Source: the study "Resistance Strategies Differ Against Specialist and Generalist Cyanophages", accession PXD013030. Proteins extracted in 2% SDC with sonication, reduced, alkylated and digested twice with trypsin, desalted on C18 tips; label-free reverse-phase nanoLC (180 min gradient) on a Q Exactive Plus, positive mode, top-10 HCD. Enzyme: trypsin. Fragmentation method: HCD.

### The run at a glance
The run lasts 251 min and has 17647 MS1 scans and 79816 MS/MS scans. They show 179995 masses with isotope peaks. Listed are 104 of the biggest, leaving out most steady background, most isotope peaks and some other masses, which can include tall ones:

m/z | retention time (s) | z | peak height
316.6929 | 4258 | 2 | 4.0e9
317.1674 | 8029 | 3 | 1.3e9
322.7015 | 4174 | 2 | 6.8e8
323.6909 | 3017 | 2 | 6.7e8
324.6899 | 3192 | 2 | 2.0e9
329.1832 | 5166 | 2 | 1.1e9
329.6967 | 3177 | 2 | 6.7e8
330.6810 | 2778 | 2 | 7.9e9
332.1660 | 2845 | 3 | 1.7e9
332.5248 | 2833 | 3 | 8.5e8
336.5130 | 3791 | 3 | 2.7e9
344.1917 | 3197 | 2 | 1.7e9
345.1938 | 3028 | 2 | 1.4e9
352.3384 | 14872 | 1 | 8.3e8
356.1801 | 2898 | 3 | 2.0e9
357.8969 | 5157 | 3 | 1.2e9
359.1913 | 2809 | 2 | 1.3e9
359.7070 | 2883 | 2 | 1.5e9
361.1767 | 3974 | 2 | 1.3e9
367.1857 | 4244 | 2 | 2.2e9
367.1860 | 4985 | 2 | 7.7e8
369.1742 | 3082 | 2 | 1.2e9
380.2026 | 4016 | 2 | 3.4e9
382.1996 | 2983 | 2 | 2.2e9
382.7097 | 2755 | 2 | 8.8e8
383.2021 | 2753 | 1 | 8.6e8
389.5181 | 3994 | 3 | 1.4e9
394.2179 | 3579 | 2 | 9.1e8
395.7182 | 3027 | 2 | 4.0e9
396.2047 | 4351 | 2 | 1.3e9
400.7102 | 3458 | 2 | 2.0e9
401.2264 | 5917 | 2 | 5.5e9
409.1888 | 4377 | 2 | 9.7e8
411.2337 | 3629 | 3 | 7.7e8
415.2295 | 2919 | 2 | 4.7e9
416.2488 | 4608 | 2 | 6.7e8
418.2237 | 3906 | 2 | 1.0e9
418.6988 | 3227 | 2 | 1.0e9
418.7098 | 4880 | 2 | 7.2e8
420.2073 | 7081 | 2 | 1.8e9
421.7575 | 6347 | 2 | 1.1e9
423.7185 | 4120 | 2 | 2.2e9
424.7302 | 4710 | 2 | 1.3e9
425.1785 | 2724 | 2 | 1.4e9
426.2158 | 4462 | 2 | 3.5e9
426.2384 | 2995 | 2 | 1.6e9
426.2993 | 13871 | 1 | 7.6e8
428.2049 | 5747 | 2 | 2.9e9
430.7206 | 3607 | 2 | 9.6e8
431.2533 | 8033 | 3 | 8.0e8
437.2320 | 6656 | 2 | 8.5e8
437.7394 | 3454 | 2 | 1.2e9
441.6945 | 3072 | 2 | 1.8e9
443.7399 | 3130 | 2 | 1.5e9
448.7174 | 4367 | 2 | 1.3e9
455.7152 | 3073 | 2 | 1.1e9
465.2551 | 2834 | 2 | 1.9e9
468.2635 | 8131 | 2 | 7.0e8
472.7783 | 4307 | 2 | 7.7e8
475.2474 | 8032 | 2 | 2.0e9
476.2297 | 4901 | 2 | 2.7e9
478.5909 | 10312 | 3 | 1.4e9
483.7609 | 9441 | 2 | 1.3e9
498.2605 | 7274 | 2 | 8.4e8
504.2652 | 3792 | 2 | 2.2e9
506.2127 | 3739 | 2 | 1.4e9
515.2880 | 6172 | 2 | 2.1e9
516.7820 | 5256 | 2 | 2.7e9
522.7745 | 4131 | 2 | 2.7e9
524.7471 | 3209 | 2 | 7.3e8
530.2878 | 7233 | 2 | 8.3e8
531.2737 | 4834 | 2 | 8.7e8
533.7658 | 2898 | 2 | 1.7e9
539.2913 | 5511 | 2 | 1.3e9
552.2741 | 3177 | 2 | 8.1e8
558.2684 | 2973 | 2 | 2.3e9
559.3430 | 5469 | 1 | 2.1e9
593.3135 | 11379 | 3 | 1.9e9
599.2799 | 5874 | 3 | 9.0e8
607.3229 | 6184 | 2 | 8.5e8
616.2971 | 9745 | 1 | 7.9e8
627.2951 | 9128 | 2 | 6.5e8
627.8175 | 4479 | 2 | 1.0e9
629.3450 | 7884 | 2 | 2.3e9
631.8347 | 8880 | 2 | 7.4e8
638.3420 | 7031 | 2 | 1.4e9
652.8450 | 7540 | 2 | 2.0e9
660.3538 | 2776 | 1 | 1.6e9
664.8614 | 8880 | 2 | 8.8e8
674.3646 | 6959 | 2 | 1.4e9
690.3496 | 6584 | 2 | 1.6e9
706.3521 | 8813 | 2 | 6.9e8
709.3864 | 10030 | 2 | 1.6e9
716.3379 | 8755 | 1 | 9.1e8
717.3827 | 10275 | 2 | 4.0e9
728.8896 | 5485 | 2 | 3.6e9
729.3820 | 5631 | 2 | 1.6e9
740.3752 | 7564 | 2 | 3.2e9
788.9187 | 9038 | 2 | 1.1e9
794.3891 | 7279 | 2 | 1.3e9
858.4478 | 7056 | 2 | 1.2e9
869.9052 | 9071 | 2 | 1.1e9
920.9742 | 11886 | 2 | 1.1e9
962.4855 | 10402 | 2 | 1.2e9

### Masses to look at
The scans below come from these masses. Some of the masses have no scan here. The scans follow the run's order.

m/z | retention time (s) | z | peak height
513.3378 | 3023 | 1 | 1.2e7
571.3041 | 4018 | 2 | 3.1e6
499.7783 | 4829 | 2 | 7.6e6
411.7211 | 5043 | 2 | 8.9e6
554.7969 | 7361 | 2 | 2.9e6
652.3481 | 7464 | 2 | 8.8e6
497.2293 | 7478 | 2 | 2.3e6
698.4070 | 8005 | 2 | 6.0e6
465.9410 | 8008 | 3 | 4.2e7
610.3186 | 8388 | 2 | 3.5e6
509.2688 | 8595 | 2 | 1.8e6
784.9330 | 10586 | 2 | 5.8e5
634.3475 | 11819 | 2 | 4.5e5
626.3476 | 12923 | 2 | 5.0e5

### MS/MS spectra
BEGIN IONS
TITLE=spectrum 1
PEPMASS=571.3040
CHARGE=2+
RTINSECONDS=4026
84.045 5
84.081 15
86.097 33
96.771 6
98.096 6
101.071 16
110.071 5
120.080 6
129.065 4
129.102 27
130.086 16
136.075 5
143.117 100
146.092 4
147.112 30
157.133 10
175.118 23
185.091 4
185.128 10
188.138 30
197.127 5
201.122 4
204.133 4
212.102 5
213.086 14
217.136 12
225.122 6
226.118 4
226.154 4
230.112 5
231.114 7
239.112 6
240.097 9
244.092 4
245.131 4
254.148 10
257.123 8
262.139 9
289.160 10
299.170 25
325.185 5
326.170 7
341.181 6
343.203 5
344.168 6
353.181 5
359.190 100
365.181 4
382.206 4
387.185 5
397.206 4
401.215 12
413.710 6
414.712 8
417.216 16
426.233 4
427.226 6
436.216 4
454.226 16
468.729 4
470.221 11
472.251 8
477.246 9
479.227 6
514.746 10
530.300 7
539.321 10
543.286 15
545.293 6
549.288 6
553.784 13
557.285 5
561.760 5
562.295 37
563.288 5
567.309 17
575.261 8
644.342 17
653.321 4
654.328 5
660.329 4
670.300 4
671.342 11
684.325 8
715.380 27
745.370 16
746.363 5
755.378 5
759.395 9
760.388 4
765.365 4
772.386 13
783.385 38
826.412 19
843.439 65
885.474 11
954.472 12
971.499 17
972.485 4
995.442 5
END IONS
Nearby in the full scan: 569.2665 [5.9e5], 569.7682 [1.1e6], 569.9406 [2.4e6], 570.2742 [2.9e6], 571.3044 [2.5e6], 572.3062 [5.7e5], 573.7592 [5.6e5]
Proposed sequence: QQLTQAAPER - very strong
Fragment matches: 84.045: imm(E-H2O) | 86.097: imm(L/I) | 101.071: a1 | 175.118: y1 | 239.112: b2-H2O | 240.097: b2-NH3 | 257.123: b2 | 353.181: b3-NH3 | 401.215: y3 | 454.226: b4-NH3 | 472.251: y4 | 543.286: y5 | 562.295: prec-H2O^2 | 653.321: b6-NH3 | 671.342: y6 | 772.386: y7 | 885.474: y8

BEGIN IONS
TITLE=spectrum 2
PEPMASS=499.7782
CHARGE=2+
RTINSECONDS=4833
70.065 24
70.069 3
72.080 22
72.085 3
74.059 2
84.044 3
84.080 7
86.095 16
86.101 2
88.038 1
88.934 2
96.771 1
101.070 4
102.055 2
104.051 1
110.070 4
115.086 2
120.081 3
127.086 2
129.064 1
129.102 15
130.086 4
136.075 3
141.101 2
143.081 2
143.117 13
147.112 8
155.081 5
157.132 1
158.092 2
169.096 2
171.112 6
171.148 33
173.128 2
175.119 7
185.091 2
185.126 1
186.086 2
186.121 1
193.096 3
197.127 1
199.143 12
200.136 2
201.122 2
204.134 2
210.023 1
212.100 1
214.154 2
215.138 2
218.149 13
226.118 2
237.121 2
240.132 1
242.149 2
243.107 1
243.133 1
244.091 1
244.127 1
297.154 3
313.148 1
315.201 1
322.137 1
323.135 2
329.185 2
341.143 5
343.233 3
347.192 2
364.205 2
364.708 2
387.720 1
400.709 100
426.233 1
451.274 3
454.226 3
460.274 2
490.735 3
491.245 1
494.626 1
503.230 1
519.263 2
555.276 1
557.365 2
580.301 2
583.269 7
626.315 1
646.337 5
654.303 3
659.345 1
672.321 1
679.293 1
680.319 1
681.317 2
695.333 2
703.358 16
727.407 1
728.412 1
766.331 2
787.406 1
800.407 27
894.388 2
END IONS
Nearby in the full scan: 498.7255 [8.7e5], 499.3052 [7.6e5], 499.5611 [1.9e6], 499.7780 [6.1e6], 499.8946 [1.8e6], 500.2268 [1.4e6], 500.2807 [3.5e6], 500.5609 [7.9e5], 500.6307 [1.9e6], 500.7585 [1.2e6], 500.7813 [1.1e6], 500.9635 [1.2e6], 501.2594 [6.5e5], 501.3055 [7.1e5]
Proposed sequence: VVPGGEIEAK - very strong
Fragment matches: 70.065: imm(P) | 72.080: imm(V) | 84.044: imm(E-H2O) | 84.080: imm(K-NH3) | 86.095: imm(L/I) | 102.055: imm(E) | 127.086: internal PG-CO | 129.102: y1-H2O | 130.086: y1-NH3 | 147.112: y1 | 155.081: internal PG | 171.148: a2 | 197.127: internal VP | 199.143: b2 | 200.136: y2-H2O | 201.122: y2-NH3 | 212.100: internal PGG | 215.138: internal EI-CO | 218.149: y2 | 243.133: internal EI | 244.091: internal GGE | 341.143: internal PGGE | 347.192: y3 | 400.709: y8^2 | 454.226: internal PGGEI | 460.274: y4 | 583.269: internal PGGEIE | 646.337: y6 | 703.358: y7 | 800.407: y8

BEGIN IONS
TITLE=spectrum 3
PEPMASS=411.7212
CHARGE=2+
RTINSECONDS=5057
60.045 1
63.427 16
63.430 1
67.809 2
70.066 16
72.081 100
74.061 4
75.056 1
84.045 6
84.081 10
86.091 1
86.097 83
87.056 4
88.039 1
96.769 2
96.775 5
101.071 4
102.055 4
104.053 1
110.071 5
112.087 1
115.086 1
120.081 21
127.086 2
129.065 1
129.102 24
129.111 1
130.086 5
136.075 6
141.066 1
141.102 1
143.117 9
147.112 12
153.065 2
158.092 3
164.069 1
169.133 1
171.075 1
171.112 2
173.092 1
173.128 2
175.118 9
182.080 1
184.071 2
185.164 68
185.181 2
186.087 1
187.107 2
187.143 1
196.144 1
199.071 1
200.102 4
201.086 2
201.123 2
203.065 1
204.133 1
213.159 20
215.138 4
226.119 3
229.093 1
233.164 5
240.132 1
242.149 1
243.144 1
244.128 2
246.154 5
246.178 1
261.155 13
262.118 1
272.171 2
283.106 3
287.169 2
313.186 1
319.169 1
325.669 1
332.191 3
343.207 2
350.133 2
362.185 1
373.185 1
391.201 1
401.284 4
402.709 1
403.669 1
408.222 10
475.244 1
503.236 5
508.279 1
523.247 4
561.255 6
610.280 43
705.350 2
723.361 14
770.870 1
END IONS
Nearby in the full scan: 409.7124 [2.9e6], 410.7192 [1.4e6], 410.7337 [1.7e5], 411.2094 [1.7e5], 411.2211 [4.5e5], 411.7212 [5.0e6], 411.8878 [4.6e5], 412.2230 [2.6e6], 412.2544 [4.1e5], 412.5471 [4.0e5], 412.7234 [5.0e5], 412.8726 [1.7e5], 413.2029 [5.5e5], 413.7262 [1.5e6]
Proposed sequence: VLSDFNK - very strong
Fragment matches: 60.045: imm(S) | 72.081: imm(V) | 84.081: imm(K-NH3) | 86.097: imm(L/I) | 87.056: imm(N) | 88.039: imm(D) | 120.081: imm(F) | 129.102: y1-H2O | 130.086: y1-NH3 | 147.112: y1 | 173.128: internal LS-CO | 185.164: a2 | 201.123: internal LS | 203.065: internal SD | 213.159: b2 | 243.144: y2-H2O | 244.128: y2-NH3 | 261.155: y2 | 262.118: internal FN | 350.133: internal SDF | 362.185: y6^2 | 402.709: prec-H2O^2 | 408.222: y3 | 523.247: y4 | 610.280: y5 | 705.350: y6-H2O | 723.361: y6

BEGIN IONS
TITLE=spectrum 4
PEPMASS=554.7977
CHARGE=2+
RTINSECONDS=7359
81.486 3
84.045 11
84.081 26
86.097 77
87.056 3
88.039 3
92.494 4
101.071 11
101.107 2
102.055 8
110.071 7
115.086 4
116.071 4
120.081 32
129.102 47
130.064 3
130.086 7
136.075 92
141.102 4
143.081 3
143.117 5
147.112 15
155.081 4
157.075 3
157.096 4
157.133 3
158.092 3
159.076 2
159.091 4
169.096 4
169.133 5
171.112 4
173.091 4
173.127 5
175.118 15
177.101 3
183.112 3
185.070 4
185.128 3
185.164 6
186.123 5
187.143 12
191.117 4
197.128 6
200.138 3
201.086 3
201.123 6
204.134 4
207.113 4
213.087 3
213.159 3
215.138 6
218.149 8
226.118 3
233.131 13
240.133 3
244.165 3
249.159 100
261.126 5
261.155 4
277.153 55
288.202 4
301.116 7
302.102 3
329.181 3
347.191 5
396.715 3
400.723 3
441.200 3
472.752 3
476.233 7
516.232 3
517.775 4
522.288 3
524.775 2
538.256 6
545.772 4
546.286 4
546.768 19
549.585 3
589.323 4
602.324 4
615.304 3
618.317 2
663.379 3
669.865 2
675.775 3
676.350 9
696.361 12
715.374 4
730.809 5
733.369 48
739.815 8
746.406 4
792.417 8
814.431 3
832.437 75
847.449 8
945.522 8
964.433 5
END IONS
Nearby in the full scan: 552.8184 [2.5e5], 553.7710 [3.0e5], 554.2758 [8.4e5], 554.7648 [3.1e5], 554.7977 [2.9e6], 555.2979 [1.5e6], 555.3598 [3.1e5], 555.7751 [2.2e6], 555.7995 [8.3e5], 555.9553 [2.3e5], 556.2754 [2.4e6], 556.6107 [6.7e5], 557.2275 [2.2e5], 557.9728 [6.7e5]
Proposed sequence: YLVGSIEEAK - very strong
Fragment matches: 84.045: imm(E-H2O) | 84.081: imm(K-NH3) | 86.097: imm(L/I) | 101.107: imm(K) | 102.055: imm(E) | 129.102: y1-H2O | 130.086: y1-NH3 | 136.075: imm(Y) | 147.112: y1 | 157.096: internal VG | 173.091: internal EA-CO | 185.164: internal LV-CO | 200.138: y2-H2O | 201.086: internal EA | 201.123: y2-NH3 | 213.159: internal LV | 218.149: y2 | 249.159: a2 | 277.153: b2 | 329.181: y3-H2O | 347.191: y3 | 476.233: y4 | 546.286: prec-NH3^2 | 589.323: y5 | 676.350: y6 | 733.369: y7 | 814.431: y8-H2O | 832.437: y8 | 945.522: y9

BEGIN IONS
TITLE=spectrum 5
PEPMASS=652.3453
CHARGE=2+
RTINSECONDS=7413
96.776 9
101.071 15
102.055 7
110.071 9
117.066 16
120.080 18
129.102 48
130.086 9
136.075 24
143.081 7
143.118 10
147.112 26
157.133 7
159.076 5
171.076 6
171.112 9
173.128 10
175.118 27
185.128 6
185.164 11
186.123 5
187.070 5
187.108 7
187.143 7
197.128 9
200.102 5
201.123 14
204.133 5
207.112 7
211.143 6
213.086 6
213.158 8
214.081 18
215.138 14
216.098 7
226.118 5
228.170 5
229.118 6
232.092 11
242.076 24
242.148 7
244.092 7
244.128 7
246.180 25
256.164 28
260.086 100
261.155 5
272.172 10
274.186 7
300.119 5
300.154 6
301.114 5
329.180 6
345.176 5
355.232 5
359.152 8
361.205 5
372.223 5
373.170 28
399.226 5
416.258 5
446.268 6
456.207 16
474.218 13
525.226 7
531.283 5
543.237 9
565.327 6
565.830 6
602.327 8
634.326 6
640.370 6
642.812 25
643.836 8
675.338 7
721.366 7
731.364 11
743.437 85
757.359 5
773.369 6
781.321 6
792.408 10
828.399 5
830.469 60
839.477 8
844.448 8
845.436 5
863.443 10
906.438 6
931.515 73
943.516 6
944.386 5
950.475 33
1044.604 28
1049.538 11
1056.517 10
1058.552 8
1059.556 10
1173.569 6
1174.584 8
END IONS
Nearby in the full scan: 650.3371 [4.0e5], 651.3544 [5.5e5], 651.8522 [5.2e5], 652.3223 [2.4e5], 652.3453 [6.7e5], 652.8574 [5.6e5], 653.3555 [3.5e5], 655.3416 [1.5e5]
Proposed sequence: [+57.0215]-SDLTSPSITAVR - moderate or SD[+57.0215]LTSPSITAVR - very weak
Fragment matches for the first candidate: 117.066: a1 | 143.118: internal AV-CO | 171.112: internal AV | 173.128: internal SI-CO | 175.118: y1 | 187.143: internal LT-CO | 197.128: internal LT-H2O | 201.123: internal SI | 215.138: internal LT | 229.118: internal DL | 232.092: a2 | 242.076: b2-H2O | 260.086: b2 | 274.186: y2 | 345.176: a3 | 372.223: y7^2 | 373.170: b3 | 446.268: y4 | 456.207: b4-H2O | 474.218: b4 | 543.237: b5-H2O | 643.836: prec-NH3^2 | 743.437: y7 | 830.469: y8 | 931.515: y9 | 1044.604: y10

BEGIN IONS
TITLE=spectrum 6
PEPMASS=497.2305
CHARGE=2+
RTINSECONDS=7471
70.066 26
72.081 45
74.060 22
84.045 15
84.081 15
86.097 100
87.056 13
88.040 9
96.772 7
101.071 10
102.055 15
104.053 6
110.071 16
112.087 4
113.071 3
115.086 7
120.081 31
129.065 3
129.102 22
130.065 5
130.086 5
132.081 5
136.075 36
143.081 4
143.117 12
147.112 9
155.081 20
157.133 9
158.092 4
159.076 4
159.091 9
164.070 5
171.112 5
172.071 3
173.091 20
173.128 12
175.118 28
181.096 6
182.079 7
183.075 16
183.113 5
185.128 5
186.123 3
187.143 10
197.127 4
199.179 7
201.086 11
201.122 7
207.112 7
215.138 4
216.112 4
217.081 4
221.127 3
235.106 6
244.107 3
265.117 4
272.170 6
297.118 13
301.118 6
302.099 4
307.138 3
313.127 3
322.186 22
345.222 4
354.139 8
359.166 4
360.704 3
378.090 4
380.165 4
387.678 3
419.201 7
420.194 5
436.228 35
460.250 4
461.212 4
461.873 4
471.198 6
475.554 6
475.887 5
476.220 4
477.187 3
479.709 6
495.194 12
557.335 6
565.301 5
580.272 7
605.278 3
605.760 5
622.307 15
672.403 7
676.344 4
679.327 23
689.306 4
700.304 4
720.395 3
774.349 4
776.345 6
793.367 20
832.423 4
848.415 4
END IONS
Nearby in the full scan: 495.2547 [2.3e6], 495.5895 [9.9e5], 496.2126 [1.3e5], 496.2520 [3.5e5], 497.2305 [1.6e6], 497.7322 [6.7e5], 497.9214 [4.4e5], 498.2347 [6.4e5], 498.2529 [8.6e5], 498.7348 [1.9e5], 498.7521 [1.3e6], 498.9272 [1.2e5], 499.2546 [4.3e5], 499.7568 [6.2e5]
Proposed sequence: EANGWNFR - very strong
Fragment matches: 84.045: imm(E-H2O) | 87.056: imm(N) | 102.055: a1 | 112.087: imm(R-NH3) | 120.081: imm(F) | 158.092: y1-NH3 | 159.091: imm(W) | 173.091: a2 | 175.118: y1 | 183.075: b2-H2O | 201.086: b2 | 297.118: b3-H2O | 322.186: y2 | 354.139: b4-H2O | 419.201: y3-NH3 | 436.228: y3 | 605.278: y4-NH3 | 622.307: y4 | 679.327: y5 | 776.345: y6-NH3 | 793.367: y6

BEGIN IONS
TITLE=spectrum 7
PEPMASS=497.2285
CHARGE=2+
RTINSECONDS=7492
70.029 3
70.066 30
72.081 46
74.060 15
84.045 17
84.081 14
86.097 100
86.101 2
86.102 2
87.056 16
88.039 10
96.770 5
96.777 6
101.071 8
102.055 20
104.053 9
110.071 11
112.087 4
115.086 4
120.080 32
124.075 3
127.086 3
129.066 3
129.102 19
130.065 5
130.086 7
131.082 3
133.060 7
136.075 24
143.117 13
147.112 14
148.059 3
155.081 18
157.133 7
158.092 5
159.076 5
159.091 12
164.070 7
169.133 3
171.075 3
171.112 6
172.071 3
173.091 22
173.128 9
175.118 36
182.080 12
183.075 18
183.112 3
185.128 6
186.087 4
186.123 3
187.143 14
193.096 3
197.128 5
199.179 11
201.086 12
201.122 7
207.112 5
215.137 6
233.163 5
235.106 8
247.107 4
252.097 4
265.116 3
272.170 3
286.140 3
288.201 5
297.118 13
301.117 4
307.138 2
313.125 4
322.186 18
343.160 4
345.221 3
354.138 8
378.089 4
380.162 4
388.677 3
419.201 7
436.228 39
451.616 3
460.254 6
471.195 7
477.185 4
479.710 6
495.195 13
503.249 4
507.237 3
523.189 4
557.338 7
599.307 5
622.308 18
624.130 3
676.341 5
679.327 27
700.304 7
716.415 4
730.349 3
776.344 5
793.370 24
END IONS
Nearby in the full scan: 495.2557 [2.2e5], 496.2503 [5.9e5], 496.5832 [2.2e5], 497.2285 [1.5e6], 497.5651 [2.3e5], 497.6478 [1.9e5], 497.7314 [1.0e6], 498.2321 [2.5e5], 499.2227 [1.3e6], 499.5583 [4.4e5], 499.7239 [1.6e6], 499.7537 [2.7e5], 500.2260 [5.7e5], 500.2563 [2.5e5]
Same precursor as scan 6 and at about the same time. Recurring here: scan 6's b2, y1, y2, y3, y4, y5 and y6.
Proposed sequence: EANGWNFR - very strong
Fragment matches: 84.045: imm(E-H2O) | 87.056: imm(N) | 102.055: a1 | 112.087: imm(R-NH3) | 120.080: imm(F) | 158.092: y1-NH3 | 159.091: imm(W) | 173.091: a2 | 175.118: y1 | 183.075: b2-H2O | 201.086: b2 | 297.118: b3-H2O | 322.186: y2 | 354.138: b4-H2O | 388.677: y6-NH3^2 | 419.201: y3-NH3 | 436.228: y3 | 622.308: y4 | 679.327: y5 | 776.344: y6-NH3 | 793.370: y6

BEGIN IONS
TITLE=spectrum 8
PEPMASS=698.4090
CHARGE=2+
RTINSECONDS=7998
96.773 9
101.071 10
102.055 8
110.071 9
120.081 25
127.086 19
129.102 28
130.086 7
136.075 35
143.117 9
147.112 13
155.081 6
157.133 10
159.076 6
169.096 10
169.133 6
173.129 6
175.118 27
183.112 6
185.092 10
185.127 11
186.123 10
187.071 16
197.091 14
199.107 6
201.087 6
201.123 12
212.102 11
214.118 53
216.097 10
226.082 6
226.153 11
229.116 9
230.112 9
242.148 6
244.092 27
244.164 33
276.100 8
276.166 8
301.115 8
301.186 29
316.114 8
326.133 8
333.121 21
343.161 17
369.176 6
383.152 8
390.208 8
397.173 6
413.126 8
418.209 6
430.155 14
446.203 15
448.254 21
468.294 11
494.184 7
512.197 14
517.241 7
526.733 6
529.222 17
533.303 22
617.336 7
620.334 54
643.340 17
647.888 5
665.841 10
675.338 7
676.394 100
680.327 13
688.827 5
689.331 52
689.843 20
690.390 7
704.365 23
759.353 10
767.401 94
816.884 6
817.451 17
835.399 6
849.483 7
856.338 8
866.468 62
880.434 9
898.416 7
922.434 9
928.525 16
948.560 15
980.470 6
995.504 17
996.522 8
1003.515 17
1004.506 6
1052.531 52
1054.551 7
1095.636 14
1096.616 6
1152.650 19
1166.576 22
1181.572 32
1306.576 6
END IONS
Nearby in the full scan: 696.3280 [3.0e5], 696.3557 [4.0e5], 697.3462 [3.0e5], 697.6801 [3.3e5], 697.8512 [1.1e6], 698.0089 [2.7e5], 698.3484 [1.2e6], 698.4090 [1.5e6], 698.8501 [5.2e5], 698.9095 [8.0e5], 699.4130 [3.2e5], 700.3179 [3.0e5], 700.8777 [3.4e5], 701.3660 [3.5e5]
Proposed sequence: TPLRPGGGIVFGPK - strong
Fragment matches: 120.081: imm(F) | 129.102: y1-H2O | 130.086: y1-NH3 | 147.112: y1 | 199.107: b2 | 226.153: y2-H2O | 244.164: y2 | 301.186: y3 | 448.254: y4 | 468.294: b4 | 647.888: y13^2 | 849.483: b9 | 928.525: y10 | 948.560: b10 | 1095.636: b11 | 1152.650: b12

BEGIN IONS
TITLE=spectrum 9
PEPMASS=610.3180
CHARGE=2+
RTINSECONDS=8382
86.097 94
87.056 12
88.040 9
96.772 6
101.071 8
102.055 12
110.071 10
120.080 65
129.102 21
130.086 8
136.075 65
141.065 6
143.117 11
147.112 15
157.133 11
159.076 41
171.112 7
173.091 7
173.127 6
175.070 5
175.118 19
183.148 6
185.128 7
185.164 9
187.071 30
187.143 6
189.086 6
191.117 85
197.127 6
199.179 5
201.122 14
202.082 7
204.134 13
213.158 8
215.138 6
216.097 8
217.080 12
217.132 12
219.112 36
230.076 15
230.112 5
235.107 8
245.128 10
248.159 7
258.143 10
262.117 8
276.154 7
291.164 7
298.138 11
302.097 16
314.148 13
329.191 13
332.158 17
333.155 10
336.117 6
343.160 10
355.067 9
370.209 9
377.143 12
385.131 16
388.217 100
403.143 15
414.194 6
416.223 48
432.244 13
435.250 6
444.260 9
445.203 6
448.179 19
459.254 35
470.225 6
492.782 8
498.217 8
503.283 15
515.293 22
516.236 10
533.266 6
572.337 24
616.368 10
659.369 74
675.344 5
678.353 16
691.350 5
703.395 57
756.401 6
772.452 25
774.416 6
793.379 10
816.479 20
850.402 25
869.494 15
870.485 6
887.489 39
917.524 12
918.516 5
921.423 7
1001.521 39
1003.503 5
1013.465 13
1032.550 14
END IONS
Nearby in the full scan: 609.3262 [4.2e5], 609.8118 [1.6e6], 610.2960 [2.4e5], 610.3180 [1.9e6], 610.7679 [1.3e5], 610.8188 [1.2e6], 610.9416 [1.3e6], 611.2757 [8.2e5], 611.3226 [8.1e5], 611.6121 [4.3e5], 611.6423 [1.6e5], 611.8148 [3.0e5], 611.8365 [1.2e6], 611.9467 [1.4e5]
Proposed sequence: AFNDLSLAPSGK - very strong
Fragment matches: 86.097: imm(L/I) | 87.056: imm(N) | 88.040: imm(D) | 120.080: imm(F) | 129.102: y1-H2O | 130.086: y1-NH3 | 147.112: y1 | 157.133: internal LA-CO | 173.127: internal LS-CO | 185.128: internal LA | 191.117: a2 | 201.122: internal LS | 202.082: internal ND-CO | 204.134: y2 | 219.112: b2 | 230.076: internal ND | 262.117: internal FN | 291.164: y3 | 333.155: b3 | 343.160: internal NDL | 370.209: y4-H2O | 377.143: internal FND | 388.217: y4 | 448.179: b4 | 459.254: y5 | 572.337: y6 | 659.369: y7 | 772.452: y8 | 1001.521: y10

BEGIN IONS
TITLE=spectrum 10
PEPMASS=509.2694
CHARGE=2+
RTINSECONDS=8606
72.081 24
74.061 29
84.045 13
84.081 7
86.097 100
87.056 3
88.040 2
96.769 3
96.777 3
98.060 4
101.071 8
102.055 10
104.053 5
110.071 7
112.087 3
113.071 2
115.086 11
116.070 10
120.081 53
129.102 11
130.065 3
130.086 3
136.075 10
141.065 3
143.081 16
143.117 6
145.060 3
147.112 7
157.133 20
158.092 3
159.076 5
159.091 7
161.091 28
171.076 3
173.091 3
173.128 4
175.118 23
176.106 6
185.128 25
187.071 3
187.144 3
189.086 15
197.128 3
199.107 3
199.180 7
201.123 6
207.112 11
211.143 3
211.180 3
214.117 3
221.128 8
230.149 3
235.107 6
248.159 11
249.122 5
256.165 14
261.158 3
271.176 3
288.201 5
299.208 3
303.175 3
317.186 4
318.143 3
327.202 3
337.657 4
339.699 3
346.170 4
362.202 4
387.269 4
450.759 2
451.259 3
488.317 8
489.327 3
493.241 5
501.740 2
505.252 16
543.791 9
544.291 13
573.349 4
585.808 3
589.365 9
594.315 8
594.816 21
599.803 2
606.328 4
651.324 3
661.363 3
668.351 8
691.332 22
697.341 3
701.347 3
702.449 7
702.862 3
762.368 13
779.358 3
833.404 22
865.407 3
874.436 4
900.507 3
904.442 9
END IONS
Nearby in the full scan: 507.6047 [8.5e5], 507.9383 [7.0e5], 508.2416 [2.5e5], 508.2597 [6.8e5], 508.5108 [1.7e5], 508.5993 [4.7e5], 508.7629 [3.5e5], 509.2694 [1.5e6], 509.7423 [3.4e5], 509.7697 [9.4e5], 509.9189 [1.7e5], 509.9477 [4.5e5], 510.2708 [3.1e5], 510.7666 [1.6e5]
Proposed sequence: IAAAWGC[+57.0215]LR - very strong
Fragment matches: 86.097: imm(L/I) | 112.087: imm(R-NH3) | 157.133: a2 | 158.092: y1-NH3 | 159.091: imm(W) | 175.118: y1 | 185.128: b2 | 214.117: internal AAA | 256.165: b3 | 271.176: y2-NH3 | 288.201: y2 | 299.208: a4 | 327.202: b4 | 337.657: y5-NH3^2 | 346.170: y5^2 | 505.252: y4 | 691.332: y5 | 762.368: y6 | 833.404: y7 | 904.442: y8

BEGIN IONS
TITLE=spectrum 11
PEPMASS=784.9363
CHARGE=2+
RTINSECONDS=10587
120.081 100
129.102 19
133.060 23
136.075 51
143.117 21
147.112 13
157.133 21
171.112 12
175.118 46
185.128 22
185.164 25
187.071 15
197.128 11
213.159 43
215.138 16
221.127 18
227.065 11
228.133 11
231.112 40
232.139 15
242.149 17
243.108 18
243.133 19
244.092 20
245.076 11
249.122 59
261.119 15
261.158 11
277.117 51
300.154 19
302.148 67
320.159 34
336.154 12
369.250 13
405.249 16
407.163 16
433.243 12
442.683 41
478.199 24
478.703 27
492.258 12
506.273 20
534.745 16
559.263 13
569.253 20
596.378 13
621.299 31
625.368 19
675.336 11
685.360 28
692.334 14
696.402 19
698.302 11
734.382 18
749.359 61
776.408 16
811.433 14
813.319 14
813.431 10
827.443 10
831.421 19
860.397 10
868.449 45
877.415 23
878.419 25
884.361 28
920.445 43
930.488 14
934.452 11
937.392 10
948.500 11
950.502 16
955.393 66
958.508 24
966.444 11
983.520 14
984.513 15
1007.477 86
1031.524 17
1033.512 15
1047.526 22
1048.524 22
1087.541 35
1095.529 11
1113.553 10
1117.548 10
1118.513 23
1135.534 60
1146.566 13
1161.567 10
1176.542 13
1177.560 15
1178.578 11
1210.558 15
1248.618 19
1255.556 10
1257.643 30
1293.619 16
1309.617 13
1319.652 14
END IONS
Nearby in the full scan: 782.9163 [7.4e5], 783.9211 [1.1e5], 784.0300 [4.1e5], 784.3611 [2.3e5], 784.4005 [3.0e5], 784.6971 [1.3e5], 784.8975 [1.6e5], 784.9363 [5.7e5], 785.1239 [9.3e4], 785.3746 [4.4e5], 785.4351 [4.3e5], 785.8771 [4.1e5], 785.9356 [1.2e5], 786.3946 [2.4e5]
Proposed sequence: VLVGIEFDAPQGPVK - strong
Fragment matches: 120.081: imm(F) | 129.102: y1-H2O | 147.112: y1 | 185.164: a2 | 213.159: b2 | 369.250: b4 | 625.368: y6 | 696.402: y7 | 811.433: y8 | 958.508: y9 | 1087.541: y10 | 1257.643: y12

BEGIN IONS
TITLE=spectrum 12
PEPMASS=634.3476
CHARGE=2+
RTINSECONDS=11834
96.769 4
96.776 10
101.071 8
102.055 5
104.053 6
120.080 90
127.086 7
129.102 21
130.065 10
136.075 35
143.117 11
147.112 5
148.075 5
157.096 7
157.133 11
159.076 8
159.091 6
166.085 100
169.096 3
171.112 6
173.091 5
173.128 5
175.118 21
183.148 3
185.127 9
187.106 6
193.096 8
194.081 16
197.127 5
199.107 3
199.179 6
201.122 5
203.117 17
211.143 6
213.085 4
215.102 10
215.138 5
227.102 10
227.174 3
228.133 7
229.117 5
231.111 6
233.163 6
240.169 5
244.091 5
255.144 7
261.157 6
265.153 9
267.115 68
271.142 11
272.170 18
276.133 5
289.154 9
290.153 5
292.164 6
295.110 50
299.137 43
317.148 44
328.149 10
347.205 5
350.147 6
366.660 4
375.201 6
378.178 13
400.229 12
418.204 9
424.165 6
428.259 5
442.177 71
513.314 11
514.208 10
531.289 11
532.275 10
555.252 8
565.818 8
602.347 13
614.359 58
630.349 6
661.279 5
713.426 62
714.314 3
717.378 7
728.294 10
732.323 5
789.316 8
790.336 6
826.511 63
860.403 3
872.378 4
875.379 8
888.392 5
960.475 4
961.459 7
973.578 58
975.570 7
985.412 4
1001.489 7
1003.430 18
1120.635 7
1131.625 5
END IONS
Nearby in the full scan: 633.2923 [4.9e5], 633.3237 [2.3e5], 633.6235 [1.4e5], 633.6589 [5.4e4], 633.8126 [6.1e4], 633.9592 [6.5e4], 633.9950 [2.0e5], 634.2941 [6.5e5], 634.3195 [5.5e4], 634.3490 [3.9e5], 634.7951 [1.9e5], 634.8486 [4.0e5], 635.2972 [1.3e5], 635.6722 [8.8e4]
Proposed sequence: M[+15.9949]FFLVTLQPR - very strong
Fragment matches: 101.071: imm(Q) | 104.053: imm(M) | 120.080: imm(F) | 173.128: internal VT-CO | 175.118: y1 | 197.127: internal TL-H2O | 201.122: internal VT | 215.138: internal TL | 231.111: b2-CH4SO | 233.163: internal FL-CO | 255.144: y2-NH3 | 261.157: internal FL | 267.115: a2 | 272.170: y2 | 295.110: b2 | 378.178: b3-CH4SO | 400.229: y3 | 424.165: b3-H2O | 442.177: b3 | 513.314: y4 | 602.347: prec-CH4SO^2 | 614.359: y5 | 713.426: y6 | 826.511: y7 | 973.578: y8

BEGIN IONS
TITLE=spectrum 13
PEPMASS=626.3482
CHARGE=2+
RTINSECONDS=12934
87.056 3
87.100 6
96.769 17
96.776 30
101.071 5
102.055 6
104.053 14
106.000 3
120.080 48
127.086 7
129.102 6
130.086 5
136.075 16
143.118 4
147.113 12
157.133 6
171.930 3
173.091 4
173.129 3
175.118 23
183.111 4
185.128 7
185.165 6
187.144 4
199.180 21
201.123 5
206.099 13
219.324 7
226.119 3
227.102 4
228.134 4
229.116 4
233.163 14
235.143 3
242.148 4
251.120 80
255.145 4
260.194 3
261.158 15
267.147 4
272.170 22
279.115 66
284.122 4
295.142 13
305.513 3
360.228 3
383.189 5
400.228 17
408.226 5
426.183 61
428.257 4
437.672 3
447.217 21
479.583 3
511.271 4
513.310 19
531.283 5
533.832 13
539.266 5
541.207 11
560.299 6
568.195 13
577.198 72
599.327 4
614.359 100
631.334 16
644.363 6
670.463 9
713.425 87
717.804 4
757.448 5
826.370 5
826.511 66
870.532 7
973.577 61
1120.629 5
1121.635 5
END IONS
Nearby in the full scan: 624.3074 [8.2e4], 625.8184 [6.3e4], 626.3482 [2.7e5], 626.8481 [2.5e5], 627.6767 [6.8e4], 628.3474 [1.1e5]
Against scan 12, this peptide measures about 16.00 Da lighter. The peaks in common include scan 12's y1, y2, y3, y4, y5, y6, y7 and y8. Moved by the same mass: scan 12's b2 to 279.115, b3 to 426.183.
Proposed sequence: MFFLVTLQPR - very strong
Fragment matches: 101.071: imm(Q) | 104.053: imm(M) | 120.080: imm(F) | 173.129: internal VT-CO | 175.118: y1 | 183.111: internal VT-H2O | 201.123: internal VT | 226.119: internal QP | 233.163: internal FL-CO | 242.148: internal LQ | 251.120: a2 | 255.145: y2-NH3 | 261.158: internal FL | 267.147: internal FF-CO | 272.170: y2 | 279.115: b2 | 295.142: internal FF | 360.228: internal FLV | 400.228: y3 | 408.226: internal FFL | 426.183: b3 | 511.271: a4 | 513.310: y4 | 539.266: b4 | 614.359: y5 | 713.425: y6 | 826.511: y7 | 973.577: y8

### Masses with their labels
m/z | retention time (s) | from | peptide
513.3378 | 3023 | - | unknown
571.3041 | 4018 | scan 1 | QQLTQAAPER
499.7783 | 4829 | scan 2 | VVPGGEIEAK
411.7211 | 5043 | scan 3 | VLSDFNK
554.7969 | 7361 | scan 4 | YLVGSIEEAK
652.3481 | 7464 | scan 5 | [+57.0215]-SDLTSPSITAVR (uncertain)
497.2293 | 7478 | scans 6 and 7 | EANGWNFR
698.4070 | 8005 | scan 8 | TPLRPGGGIVFGPK
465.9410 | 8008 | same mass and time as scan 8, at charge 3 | TPLRPGGGIVFGPK
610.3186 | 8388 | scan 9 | AFNDLSLAPSGK
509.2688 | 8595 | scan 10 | IAAAWGC[+57.0215]LR
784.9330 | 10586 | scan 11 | VLVGIEFDAPQGPVK
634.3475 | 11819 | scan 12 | M[+15.9949]FFLVTLQPR
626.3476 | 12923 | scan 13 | MFFLVTLQPR